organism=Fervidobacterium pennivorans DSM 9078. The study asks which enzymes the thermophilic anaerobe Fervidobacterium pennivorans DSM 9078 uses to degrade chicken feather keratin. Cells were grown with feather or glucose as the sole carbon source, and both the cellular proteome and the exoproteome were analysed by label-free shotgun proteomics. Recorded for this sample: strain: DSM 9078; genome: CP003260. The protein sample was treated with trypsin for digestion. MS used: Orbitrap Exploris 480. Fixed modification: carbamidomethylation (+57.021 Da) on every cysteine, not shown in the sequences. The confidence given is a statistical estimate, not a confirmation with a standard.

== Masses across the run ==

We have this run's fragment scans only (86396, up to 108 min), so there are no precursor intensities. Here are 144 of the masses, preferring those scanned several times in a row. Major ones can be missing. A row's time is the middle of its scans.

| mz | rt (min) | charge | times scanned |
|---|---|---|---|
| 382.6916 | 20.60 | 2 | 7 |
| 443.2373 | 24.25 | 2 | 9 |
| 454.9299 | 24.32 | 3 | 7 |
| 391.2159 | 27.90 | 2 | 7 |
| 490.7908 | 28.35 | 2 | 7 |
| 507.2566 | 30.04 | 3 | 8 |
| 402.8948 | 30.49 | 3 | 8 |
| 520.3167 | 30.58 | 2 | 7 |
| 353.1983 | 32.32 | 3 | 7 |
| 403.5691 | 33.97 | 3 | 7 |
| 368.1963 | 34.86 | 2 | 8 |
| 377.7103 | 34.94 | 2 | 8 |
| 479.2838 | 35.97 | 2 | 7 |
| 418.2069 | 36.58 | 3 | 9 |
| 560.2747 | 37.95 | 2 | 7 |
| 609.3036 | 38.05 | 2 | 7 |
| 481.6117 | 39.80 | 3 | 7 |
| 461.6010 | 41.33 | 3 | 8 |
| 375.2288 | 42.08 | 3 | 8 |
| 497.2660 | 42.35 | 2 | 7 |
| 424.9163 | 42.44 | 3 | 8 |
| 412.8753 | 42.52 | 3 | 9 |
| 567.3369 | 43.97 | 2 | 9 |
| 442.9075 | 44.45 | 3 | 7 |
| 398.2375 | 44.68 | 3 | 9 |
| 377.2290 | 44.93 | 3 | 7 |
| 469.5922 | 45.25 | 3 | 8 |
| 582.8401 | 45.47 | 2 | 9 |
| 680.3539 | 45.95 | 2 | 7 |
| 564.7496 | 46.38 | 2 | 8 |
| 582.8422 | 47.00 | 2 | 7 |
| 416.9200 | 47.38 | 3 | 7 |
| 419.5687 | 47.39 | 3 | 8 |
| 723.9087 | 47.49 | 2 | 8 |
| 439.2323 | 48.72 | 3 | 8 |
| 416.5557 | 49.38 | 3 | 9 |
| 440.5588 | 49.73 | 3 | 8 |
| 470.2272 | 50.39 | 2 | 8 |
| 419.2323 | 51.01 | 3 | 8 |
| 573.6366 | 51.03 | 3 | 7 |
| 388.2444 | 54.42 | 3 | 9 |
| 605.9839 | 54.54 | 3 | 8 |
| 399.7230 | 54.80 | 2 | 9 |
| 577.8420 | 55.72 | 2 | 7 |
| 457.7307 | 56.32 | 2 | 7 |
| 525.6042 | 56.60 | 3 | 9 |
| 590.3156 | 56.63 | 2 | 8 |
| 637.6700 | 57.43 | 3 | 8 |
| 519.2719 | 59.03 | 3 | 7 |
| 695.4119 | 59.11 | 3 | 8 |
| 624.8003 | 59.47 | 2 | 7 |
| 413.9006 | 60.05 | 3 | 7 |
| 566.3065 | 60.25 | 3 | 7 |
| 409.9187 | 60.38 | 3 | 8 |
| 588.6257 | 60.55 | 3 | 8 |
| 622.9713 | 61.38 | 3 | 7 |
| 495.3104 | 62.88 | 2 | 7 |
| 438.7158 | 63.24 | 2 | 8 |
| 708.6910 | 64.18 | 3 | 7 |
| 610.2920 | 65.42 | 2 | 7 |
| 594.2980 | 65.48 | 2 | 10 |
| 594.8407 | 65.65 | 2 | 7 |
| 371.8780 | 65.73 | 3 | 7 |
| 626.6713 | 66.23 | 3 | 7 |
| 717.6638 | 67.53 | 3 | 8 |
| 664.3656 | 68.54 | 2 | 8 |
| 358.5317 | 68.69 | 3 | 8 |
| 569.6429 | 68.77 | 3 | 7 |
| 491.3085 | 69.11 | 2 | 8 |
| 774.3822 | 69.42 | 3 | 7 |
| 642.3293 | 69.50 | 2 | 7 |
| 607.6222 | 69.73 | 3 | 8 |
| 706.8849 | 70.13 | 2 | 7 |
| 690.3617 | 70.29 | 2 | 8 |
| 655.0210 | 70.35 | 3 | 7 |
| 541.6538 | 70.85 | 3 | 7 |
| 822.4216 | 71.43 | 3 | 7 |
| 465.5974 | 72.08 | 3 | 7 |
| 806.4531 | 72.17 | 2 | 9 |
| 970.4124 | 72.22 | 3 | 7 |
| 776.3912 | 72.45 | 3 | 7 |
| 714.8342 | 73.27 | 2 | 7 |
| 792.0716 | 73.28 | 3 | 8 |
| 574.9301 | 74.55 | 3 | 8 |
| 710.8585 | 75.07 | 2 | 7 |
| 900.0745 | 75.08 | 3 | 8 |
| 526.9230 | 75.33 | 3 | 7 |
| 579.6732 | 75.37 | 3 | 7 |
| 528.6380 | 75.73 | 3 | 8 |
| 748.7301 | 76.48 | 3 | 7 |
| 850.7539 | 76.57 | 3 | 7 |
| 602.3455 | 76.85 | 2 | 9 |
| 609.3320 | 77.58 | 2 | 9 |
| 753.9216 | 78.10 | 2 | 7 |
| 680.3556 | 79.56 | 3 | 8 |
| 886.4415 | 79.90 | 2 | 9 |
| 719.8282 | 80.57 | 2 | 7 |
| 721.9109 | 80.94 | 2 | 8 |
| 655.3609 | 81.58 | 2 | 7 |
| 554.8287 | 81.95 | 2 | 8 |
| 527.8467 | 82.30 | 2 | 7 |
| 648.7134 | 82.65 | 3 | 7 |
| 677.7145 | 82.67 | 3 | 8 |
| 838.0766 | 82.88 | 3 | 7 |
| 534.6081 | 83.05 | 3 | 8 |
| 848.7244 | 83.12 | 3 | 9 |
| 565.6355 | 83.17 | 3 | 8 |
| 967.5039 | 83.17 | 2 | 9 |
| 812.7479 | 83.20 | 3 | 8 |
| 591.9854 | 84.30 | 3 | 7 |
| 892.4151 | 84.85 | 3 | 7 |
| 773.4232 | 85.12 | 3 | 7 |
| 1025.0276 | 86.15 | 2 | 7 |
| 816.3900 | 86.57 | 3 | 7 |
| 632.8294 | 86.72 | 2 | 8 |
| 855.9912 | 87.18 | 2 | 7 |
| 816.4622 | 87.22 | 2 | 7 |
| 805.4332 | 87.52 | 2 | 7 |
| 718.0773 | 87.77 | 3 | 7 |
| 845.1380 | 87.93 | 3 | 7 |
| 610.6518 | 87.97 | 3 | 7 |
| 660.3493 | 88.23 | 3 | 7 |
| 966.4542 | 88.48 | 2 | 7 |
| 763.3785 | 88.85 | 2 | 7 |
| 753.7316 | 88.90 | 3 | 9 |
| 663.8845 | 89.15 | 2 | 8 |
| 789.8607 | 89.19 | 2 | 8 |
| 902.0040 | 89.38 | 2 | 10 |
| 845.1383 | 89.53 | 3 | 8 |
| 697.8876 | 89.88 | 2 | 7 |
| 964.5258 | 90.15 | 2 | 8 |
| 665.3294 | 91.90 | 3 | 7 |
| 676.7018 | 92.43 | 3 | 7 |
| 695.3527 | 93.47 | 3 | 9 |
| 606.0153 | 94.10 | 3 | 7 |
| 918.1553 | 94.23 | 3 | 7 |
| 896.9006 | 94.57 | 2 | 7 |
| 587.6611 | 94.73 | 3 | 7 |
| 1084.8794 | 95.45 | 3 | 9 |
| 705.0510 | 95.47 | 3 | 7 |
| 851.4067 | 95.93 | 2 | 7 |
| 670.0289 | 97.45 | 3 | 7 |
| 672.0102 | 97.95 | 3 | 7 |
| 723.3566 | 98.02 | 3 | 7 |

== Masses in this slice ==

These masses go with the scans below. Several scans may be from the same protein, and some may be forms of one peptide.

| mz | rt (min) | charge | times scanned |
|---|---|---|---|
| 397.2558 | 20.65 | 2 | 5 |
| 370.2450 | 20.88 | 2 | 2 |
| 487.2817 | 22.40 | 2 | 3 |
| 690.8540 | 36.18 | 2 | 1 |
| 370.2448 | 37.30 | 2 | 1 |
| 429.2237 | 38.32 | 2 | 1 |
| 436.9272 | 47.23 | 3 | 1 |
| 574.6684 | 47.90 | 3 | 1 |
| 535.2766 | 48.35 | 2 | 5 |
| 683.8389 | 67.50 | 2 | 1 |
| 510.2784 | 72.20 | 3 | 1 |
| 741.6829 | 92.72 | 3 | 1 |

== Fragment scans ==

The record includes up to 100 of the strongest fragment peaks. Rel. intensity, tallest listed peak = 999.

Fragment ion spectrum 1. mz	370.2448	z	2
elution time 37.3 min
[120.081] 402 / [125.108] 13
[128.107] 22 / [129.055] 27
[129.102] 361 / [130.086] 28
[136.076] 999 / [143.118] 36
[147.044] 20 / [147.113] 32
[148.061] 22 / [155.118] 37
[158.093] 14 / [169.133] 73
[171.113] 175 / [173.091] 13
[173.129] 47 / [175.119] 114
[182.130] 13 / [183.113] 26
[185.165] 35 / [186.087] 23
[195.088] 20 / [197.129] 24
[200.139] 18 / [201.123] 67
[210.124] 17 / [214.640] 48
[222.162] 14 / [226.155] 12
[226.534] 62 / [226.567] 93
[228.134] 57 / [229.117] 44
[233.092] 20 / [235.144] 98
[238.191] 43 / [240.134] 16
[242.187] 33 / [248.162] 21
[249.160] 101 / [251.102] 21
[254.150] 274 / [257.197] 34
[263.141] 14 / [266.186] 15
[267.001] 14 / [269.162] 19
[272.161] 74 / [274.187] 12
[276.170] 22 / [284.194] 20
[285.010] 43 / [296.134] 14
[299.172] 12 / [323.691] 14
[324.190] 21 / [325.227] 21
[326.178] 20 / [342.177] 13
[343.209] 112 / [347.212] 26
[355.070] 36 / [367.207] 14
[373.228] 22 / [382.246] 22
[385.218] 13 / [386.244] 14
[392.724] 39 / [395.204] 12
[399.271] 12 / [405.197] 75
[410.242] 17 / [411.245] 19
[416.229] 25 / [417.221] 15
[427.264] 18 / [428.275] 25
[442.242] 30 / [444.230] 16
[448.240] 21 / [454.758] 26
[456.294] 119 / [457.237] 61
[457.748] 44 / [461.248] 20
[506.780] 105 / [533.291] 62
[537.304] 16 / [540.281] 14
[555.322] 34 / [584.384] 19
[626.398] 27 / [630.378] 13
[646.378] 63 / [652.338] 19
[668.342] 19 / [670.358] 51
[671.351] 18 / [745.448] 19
Call: unidentified

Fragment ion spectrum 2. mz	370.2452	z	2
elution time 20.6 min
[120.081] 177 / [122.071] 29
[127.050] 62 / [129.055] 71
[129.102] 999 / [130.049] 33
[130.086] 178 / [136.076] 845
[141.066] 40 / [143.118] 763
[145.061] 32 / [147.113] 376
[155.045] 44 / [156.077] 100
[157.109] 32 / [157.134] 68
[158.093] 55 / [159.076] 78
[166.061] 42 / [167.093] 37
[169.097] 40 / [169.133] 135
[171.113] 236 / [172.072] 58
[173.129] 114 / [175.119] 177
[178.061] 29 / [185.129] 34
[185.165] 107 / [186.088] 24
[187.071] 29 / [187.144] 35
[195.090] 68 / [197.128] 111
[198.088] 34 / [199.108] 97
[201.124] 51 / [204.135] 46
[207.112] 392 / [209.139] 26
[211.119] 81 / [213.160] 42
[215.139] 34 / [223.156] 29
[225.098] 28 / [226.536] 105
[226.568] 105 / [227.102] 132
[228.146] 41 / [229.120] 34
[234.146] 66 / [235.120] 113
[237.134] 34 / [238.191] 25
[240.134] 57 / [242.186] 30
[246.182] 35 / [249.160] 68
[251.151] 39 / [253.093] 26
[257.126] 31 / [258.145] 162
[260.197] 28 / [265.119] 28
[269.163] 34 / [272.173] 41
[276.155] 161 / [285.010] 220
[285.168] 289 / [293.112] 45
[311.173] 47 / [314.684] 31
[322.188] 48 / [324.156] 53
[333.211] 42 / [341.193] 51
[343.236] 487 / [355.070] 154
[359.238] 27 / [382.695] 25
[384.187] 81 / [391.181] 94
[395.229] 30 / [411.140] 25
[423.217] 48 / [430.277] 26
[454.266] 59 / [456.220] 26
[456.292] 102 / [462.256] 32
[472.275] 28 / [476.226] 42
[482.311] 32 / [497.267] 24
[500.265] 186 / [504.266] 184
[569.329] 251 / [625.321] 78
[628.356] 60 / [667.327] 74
Call: GILPAIR - outside chance, 35%
Labelled peaks: 143.118 (a2) | 157.109 (y1-H2O) | 158.093 (y1-NH3) | 171.113 (b2) | 175.119 (y1) | 359.238 (y3) | 456.292 (y4)

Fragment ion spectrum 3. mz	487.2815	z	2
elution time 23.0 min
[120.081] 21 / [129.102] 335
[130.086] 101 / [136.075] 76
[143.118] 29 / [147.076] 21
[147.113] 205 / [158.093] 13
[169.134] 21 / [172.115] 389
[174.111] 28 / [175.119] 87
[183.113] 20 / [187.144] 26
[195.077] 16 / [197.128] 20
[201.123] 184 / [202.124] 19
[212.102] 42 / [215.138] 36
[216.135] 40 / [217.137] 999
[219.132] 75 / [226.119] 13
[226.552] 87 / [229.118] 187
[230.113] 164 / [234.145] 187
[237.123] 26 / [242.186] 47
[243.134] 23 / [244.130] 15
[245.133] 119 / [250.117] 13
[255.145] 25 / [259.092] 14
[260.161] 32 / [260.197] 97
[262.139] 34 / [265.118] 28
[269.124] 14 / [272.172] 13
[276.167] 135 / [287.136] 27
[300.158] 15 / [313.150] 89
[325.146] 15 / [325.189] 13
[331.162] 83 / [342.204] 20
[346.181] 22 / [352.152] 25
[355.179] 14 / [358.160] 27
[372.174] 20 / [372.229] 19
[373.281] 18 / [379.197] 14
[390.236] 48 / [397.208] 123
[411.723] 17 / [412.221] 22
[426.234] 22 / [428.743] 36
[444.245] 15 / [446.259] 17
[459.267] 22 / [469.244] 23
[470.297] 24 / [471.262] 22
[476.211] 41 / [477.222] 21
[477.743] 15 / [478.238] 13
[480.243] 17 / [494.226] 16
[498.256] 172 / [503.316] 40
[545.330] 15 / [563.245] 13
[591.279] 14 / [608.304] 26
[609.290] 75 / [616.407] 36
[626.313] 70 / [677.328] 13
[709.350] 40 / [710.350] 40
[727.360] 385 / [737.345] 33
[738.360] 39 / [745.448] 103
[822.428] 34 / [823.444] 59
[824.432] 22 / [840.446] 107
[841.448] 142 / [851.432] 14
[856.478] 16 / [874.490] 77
Call: VEELLKDK - secure, 99%
Labelled peaks: 129.102 (y1-H2O) | 130.086 (y1-NH3) | 147.113 (y1) | 201.123 (a2) | 229.118 (b2) | 244.130 (y2-H2O) | 262.139 (y2) | 358.160 (b3) | 372.229 (y3-H2O) | 390.236 (y3) | 428.743 (y7-H2O++) | 503.316 (y4) | 616.407 (y5) | 745.448 (y6) | 856.478 (y7-H2O) | 874.490 (y7)
Likely also present: MLTQTYSK, 2+, precursor 486.25. Ions: 234.145 (y2) | 245.133 (b2) | 346.181 (b3) | 397.208 (y3) | 498.256 (y4) | 626.313 (y5) | 727.360 (y6) | 840.446 (y7)

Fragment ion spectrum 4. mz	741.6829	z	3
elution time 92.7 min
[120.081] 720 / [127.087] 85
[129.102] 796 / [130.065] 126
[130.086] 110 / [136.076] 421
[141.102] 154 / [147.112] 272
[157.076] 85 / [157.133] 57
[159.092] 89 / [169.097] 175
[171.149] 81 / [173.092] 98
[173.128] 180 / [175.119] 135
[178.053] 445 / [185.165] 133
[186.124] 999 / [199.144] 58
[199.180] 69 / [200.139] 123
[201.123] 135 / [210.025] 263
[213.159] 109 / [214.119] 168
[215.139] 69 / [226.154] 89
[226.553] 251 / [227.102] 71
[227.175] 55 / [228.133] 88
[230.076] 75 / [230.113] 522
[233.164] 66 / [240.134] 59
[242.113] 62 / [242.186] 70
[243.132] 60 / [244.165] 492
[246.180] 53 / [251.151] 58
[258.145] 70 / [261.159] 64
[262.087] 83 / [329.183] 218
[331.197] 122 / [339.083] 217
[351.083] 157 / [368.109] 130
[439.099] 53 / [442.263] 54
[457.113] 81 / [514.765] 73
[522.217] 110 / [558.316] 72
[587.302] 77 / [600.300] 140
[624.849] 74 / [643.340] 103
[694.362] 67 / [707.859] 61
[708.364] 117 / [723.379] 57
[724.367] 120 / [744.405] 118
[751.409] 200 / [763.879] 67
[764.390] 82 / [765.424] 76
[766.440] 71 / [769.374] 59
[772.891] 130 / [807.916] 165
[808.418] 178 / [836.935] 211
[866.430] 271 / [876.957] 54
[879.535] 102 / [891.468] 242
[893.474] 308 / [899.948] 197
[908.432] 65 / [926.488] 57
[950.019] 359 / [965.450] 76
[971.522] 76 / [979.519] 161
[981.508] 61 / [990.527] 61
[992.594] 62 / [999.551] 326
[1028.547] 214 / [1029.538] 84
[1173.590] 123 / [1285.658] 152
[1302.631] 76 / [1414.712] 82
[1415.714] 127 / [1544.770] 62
Call: unidentified

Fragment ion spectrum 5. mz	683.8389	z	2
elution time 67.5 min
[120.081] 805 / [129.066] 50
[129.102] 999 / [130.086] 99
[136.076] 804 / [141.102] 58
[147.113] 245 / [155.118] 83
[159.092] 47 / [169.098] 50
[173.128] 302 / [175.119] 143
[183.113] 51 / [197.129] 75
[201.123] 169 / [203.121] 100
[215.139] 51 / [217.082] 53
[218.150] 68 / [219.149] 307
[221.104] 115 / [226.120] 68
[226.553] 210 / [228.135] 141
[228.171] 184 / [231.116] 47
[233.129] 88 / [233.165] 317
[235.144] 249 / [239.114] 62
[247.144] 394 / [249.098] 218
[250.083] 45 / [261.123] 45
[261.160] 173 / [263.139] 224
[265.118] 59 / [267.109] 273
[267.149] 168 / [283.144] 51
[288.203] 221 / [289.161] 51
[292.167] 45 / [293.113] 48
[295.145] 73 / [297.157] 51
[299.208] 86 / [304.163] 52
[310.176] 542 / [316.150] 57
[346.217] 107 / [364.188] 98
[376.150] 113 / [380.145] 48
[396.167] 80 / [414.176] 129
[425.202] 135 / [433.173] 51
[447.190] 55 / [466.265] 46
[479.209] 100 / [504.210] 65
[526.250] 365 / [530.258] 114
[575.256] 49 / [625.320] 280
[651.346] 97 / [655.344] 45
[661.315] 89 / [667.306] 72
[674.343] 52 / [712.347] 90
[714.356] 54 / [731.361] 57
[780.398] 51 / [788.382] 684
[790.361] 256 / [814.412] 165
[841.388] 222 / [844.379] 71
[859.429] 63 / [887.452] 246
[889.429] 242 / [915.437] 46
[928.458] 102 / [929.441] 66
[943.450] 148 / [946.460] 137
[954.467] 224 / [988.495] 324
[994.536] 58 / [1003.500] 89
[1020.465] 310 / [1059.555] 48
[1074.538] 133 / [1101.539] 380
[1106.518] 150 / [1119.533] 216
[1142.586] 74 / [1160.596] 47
Call: LFYEYGQFTAK - secure, 99%
Labelled peaks: 120.081 (imm. F) | 129.102 (y1-H2O) | 130.086 (y1-NH3) | 136.076 (imm. Y) | 147.113 (y1) | 201.123 (y2-NH3) | 218.150 (y2) | 233.165 (a2) | 261.160 (b2) | 466.265 (y4) | 651.346 (y6) | 814.412 (y7) | 943.450 (y8) | 1106.518 (y9)
Likely also present: VKAPYDGAGSLTVYVTDYK, 3+, precursor 683.02. Ions: 228.171 (b2) | 299.208 (b3) | 310.176 (y2) | 425.202 (y3) | 526.250 (y4) | 625.320 (y5) | 788.382 (y6) | 859.429 (b9) | 887.452 (y7) | 946.460 (b10) | 988.495 (y8) | 1160.596 (b12)

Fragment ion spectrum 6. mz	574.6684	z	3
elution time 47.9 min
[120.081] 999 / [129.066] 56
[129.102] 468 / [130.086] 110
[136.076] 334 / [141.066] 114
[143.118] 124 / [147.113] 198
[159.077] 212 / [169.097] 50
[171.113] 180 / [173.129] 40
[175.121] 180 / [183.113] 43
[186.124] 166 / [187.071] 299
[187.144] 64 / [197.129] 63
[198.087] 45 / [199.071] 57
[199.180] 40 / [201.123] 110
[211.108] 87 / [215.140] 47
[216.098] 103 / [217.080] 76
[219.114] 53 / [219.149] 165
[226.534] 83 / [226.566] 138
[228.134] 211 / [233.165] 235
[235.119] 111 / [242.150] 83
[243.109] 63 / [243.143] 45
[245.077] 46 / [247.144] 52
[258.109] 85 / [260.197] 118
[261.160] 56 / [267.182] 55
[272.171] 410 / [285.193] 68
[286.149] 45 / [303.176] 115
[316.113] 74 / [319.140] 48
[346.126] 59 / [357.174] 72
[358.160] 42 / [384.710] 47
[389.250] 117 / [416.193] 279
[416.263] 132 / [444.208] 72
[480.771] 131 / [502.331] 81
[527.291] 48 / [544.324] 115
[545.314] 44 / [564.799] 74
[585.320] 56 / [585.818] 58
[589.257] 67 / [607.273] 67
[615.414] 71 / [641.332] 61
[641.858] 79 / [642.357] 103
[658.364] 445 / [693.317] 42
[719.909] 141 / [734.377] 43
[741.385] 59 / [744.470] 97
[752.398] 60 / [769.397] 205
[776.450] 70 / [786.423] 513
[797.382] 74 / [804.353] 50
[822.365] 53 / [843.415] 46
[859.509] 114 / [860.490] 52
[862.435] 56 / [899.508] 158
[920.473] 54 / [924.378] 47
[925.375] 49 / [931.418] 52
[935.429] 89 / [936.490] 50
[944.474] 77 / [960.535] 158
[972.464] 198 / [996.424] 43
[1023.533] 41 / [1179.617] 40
Call: VALGVLSNTHGLKGDLK - probable, 90%
Labelled peaks: 129.102 (y1-H2O) | 130.086 (y1-NH3) | 143.118 (a2) | 147.113 (y1) | 171.113 (b2) | 260.197 (y2) | 585.320 (y11++) | 585.818 (y11++ 13C) | 641.858 (y12++) | 642.357 (y12++ 13C) | 719.909 (y14++) | 776.450 (y15++)

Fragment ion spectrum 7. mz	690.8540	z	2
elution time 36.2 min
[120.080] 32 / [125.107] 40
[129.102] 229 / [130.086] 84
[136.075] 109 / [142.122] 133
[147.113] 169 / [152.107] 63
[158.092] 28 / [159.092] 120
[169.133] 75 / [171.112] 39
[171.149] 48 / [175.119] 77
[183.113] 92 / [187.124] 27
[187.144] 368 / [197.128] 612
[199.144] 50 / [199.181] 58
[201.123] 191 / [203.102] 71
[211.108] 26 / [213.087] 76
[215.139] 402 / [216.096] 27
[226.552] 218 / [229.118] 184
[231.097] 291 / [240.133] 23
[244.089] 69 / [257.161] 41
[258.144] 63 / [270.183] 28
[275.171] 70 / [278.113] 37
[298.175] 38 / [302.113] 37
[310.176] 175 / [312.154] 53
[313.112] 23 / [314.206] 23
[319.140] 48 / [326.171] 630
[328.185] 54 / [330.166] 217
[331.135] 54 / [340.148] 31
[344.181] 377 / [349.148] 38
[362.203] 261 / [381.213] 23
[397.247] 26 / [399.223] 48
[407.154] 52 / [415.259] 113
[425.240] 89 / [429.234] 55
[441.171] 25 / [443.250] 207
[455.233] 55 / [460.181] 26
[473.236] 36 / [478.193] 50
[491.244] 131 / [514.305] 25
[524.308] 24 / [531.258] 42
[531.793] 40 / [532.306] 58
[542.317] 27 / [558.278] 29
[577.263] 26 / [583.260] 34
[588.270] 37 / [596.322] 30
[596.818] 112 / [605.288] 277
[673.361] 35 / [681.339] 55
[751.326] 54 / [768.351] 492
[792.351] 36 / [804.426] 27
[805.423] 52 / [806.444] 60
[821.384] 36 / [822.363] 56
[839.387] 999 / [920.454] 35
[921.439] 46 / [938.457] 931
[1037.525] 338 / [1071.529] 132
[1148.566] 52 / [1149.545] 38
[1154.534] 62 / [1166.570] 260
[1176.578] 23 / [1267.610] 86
Call: LTEVVAYNESQK - secure, 99%
Labelled peaks: 129.102 (y1-H2O) | 130.086 (y1-NH3) | 136.075 (imm. Y) | 147.113 (y1) | 171.112 (int VA) | 171.149 (int VV-CO) | 187.144 (a2) | 197.128 (b2-H2O) | 199.144 (int VV) | 201.123 (int EV-CO) | 203.102 (int TE-CO) | 211.108 (int EV-H2O) | 213.087 (int TE-H2O) | 215.139 (b2) | 216.096 (int SQ) | 229.118 (int EV) | 231.097 (int TE) | 257.161 (y2-H2O) | 258.144 (y2-NH3) | 270.183 (int VVA) | 275.171 (y2) | 278.113 (int YN) | 310.176 (int EVV-H2O) | 312.154 (int TEV-H2O) | 326.171 (b3-H2O) | 328.185 (int EVV) | 330.166 (int TEV) | 344.181 (b3) | 349.148 (int AYN) | 362.203 (y3) | 399.223 (int EVVA) | 407.154 (int YNE) | 425.240 (b4-H2O) | 429.234 (int TEVV) | 443.250 (b4) | 473.236 (y4-H2O) | 478.193 (int AYNE) | 491.244 (y4) | 524.308 (b5-H2O) | 542.317 (b5) | 605.288 (y5) | 751.326 (y6-NH3) | 768.351 (y6) | 821.384 (y7-H2O) | 822.363 (y7-NH3) | 839.387 (y7) | 920.454 (y8-H2O) | 921.439 (y8-NH3) | 938.457 (y8) | 1037.525 (y9) | 1148.566 (y10-H2O) | 1149.545 (y10-NH3) | 1166.570 (y10) | 1267.610 (y11)

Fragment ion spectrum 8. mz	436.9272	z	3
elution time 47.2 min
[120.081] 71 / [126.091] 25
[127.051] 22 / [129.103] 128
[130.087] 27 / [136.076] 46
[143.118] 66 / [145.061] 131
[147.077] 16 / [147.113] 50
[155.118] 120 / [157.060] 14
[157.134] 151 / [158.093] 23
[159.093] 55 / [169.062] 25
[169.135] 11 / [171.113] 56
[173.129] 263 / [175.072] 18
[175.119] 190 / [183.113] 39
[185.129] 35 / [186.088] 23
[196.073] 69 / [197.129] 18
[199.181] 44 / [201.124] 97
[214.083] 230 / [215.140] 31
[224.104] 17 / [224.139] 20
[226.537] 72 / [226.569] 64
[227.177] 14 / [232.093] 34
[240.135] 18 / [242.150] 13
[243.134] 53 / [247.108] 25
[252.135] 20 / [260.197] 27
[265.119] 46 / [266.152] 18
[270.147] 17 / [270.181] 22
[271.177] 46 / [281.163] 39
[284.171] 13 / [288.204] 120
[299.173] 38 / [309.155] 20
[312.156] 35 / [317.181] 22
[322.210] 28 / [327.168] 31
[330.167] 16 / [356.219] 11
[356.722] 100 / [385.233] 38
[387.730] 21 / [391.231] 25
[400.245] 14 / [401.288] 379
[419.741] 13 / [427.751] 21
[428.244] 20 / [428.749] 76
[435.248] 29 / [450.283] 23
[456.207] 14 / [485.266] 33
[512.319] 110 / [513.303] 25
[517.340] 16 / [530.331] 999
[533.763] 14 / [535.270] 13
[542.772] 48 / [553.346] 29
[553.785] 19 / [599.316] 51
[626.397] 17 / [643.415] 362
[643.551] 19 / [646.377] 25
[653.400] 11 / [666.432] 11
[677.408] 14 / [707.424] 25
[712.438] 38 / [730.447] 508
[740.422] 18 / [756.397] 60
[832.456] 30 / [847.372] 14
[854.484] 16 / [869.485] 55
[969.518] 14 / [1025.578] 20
Call: VALGVLSNTHGLK - uncertain, 40%
Labelled peaks: 129.103 (y1-H2O) | 130.087 (y1-NH3) | 143.118 (a2) | 147.113 (y1) | 171.113 (b2) | 260.197 (y2) | 435.248 (y8++) | 756.397 (y7) | 869.485 (y8) | 1025.578 (y10)
Likely also present: LLDDFEKFRK, 3+, precursor 437.58. Ions: 227.177 (b2) | 450.283 (y3) | 707.424 (y5) | 854.484 (y6) | 969.518 (y7)

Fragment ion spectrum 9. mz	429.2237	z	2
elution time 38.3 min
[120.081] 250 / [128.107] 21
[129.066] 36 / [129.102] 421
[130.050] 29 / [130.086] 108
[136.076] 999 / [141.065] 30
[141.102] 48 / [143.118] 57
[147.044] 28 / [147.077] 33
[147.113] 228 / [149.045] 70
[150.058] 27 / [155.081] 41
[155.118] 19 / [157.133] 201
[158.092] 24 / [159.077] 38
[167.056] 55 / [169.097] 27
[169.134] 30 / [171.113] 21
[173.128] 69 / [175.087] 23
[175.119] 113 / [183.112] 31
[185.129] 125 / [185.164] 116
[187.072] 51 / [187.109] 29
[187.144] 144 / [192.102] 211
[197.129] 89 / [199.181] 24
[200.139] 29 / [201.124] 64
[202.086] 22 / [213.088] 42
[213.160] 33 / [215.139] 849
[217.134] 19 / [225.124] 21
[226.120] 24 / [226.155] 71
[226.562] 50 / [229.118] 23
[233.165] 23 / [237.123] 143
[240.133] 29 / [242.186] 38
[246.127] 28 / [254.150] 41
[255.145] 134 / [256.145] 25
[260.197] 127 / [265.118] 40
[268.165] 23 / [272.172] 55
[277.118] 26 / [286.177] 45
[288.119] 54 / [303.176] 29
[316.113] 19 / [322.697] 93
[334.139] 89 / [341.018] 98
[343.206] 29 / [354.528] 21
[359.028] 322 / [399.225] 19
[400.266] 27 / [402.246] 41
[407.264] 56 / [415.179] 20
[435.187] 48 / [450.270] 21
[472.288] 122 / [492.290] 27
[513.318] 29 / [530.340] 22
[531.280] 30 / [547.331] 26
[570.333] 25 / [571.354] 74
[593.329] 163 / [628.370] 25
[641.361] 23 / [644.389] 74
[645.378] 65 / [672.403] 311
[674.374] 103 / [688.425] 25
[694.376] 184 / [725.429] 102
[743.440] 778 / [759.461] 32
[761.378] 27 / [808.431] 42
Call: YTGEFLK - probable, 95%
Labelled peaks: 120.081 (imm. F) | 129.102 (y1-H2O) | 130.086 (y1-NH3) | 136.076 (imm. Y) | 147.113 (y1) | 237.123 (a2) | 242.186 (y2-H2O) | 260.197 (y2) | 265.118 (b2) | 288.119 (int TGE) | 334.139 (int GEF) | 407.264 (y3) | 435.187 (int TGEF) | 593.329 (y5) | 694.376 (y6)

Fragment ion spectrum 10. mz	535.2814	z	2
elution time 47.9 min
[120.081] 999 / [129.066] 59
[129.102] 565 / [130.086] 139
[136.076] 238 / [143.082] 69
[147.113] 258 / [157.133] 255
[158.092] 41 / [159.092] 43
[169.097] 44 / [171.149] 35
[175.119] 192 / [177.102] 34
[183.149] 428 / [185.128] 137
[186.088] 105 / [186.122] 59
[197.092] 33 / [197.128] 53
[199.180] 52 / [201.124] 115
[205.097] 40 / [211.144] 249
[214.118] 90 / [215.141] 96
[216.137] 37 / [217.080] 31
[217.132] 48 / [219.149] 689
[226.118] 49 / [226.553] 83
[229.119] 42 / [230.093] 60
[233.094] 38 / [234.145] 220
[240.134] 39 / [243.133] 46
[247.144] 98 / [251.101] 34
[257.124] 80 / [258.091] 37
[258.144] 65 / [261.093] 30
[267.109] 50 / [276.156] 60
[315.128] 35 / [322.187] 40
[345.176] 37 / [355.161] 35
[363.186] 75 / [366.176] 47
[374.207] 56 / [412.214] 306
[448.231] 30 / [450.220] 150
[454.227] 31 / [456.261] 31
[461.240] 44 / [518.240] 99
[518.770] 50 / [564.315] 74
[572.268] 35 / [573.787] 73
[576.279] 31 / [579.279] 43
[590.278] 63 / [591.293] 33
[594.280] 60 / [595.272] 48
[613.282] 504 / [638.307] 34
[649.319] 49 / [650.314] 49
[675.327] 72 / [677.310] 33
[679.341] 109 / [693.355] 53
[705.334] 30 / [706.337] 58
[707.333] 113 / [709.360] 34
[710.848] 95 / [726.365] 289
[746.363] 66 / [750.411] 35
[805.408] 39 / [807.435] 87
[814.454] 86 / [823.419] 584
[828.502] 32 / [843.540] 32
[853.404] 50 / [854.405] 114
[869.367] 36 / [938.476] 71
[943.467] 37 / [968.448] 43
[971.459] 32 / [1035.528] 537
Call: FVPLYSESK - secure, 99%
Labelled peaks: 120.081 (imm. F) | 129.102 (y1-H2O) | 130.086 (y1-NH3) | 136.076 (imm. Y) | 147.113 (y1) | 183.149 (int PL-CO) | 197.128 (int VP) | 211.144 (int PL) | 216.137 (y2-H2O) | 217.080 (int SE) | 219.149 (a2) | 234.145 (y2) | 247.144 (b2) | 251.101 (int YS) | 345.176 (y3-H2O) | 363.186 (y3) | 374.207 (int PLY) | 412.214 (y7++) | 450.220 (y4) | 461.240 (int PLYS) | 590.278 (int PLYSE) | 595.272 (y5-H2O) | 613.282 (y5) | 677.310 (int PLYSES) | 726.365 (y6) | 805.408 (y7-H2O) | 823.419 (y7)

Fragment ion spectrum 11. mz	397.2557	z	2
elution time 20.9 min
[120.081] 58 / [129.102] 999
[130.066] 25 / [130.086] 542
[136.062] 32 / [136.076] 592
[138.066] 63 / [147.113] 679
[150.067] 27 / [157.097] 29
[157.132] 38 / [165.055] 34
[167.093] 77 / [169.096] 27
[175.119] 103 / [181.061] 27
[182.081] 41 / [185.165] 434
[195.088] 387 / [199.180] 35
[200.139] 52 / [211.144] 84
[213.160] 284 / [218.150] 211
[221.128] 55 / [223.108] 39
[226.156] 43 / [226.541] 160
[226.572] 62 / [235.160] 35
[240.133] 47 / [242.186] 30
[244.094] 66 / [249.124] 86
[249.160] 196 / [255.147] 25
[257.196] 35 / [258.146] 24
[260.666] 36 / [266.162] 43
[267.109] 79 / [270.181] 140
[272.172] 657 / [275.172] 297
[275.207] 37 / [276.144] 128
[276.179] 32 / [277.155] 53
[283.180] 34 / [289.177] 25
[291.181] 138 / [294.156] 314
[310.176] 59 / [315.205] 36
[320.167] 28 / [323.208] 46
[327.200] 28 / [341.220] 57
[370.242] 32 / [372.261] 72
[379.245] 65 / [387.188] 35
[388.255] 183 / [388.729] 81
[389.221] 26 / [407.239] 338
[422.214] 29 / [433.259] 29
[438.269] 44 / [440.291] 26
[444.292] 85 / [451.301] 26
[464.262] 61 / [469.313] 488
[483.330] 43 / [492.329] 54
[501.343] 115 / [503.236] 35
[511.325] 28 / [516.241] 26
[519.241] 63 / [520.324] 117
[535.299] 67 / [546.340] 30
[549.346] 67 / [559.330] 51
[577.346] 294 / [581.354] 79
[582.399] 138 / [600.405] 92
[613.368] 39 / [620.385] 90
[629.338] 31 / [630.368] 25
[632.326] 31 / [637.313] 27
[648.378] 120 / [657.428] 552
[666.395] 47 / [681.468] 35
Call: not identified
Several fragments fit a peptide of similar m/z: HGVLLGAK, 2+, precursor 397.75. Ions: 147.113 (y1) | 195.088 (b2) | 218.150 (y2) | 275.172 (y3) | 294.156 (b3) | 388.255 (y4) | 407.239 (b4) | 501.343 (y5) | 520.324 (b5) | 577.346 (b6) | 600.405 (y6) | 648.378 (b7) | 657.428 (y7)

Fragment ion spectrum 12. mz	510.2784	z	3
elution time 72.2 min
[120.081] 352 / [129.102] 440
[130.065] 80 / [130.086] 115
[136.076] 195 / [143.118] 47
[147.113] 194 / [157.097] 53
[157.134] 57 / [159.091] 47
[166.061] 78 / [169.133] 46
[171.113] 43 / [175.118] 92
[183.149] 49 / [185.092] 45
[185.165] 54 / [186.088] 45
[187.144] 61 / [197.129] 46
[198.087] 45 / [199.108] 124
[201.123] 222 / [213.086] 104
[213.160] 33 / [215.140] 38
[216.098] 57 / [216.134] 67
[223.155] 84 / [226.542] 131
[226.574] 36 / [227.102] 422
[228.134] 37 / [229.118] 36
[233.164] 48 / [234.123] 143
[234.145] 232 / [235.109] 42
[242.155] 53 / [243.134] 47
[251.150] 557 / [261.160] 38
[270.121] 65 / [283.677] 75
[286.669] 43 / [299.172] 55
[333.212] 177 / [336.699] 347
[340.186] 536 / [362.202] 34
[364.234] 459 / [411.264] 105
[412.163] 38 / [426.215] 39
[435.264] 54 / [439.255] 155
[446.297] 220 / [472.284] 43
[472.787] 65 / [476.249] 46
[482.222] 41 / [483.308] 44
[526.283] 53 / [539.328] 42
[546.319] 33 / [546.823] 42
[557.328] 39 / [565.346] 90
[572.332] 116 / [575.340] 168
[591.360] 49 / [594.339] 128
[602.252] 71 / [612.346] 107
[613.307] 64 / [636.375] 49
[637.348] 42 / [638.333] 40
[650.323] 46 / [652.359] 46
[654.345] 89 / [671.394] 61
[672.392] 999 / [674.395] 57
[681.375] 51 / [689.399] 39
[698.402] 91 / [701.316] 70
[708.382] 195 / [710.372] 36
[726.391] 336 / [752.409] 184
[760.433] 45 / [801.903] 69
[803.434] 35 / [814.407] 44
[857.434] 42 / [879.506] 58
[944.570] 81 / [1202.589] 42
Call: LHLFTNMPELVSK - secure, 99%
Labelled peaks: 120.081 (imm. F) | 129.102 (y1-H2O) | 130.086 (y1-NH3) | 147.113 (y1) | 185.165 (int LV-CO) | 198.087 (int TN-H2O) | 199.108 (int PE-CO) | 213.160 (int LV) | 215.140 (y4-NH3++) | 216.098 (int TN) | 216.134 (y2-H2O) | 223.155 (a2) | 227.102 (int PE) | 233.164 (int LF-CO) | 234.145 (y2) | 243.134 (int EL) | 251.150 (b2) | 261.160 (int LF) | 333.212 (y3) | 336.699 (y6++) | 340.186 (int PEL) | 364.234 (b3) | 439.255 (int PELV) | 446.297 (y4) | 476.249 (int LFTN) | 526.283 (int PELVS) | 557.328 (y5-H2O) | 575.340 (y5) | 594.339 (b5-H2O) | 612.346 (b5) | 672.392 (y6) | 698.402 (a6) | 726.391 (b6) | 803.434 (y7) | 857.434 (b7)

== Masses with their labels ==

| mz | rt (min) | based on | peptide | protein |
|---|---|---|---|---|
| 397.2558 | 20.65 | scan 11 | unknown | - |
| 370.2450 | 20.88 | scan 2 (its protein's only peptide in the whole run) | GILPAIR (only a guess) | M42 family peptidase (A0A7V4KCW3), if the peptide is right (rests on one peptide) |
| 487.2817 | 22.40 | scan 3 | VEELLKDK | rimM |
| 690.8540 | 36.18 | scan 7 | LTEVVAYNESQK | rimM |
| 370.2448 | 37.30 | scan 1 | unknown | - |
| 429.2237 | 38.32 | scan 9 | YTGEFLK | murJ |
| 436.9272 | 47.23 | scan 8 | VALGVLSNTHGLK (only a guess) | rimM, if the peptide is right |
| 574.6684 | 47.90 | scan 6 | VALGVLSNTHGLKGDLK | rimM |
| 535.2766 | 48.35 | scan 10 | FVPLYSESK | murJ |
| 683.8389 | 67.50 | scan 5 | LFYEYGQFTAK | murJ |
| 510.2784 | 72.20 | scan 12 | LHLFTNMPELVSK | rimM |
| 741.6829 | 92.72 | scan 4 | unknown | - |

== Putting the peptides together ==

- Scans 3, 6, 7 and 12: 4 peptides of Ribosome maturation factor RimM (rimM, H9UBZ2). These scans cover residues 5-54 of its 177 residues. Scan 8 may belong here too.
- Scans 5, 9 and 10: 3 peptides of Probable lipid II flippase MurJ (murJ, H9UDW1). These scans cover residues 64-72, 207-213 and 315-325 of its 478 residues.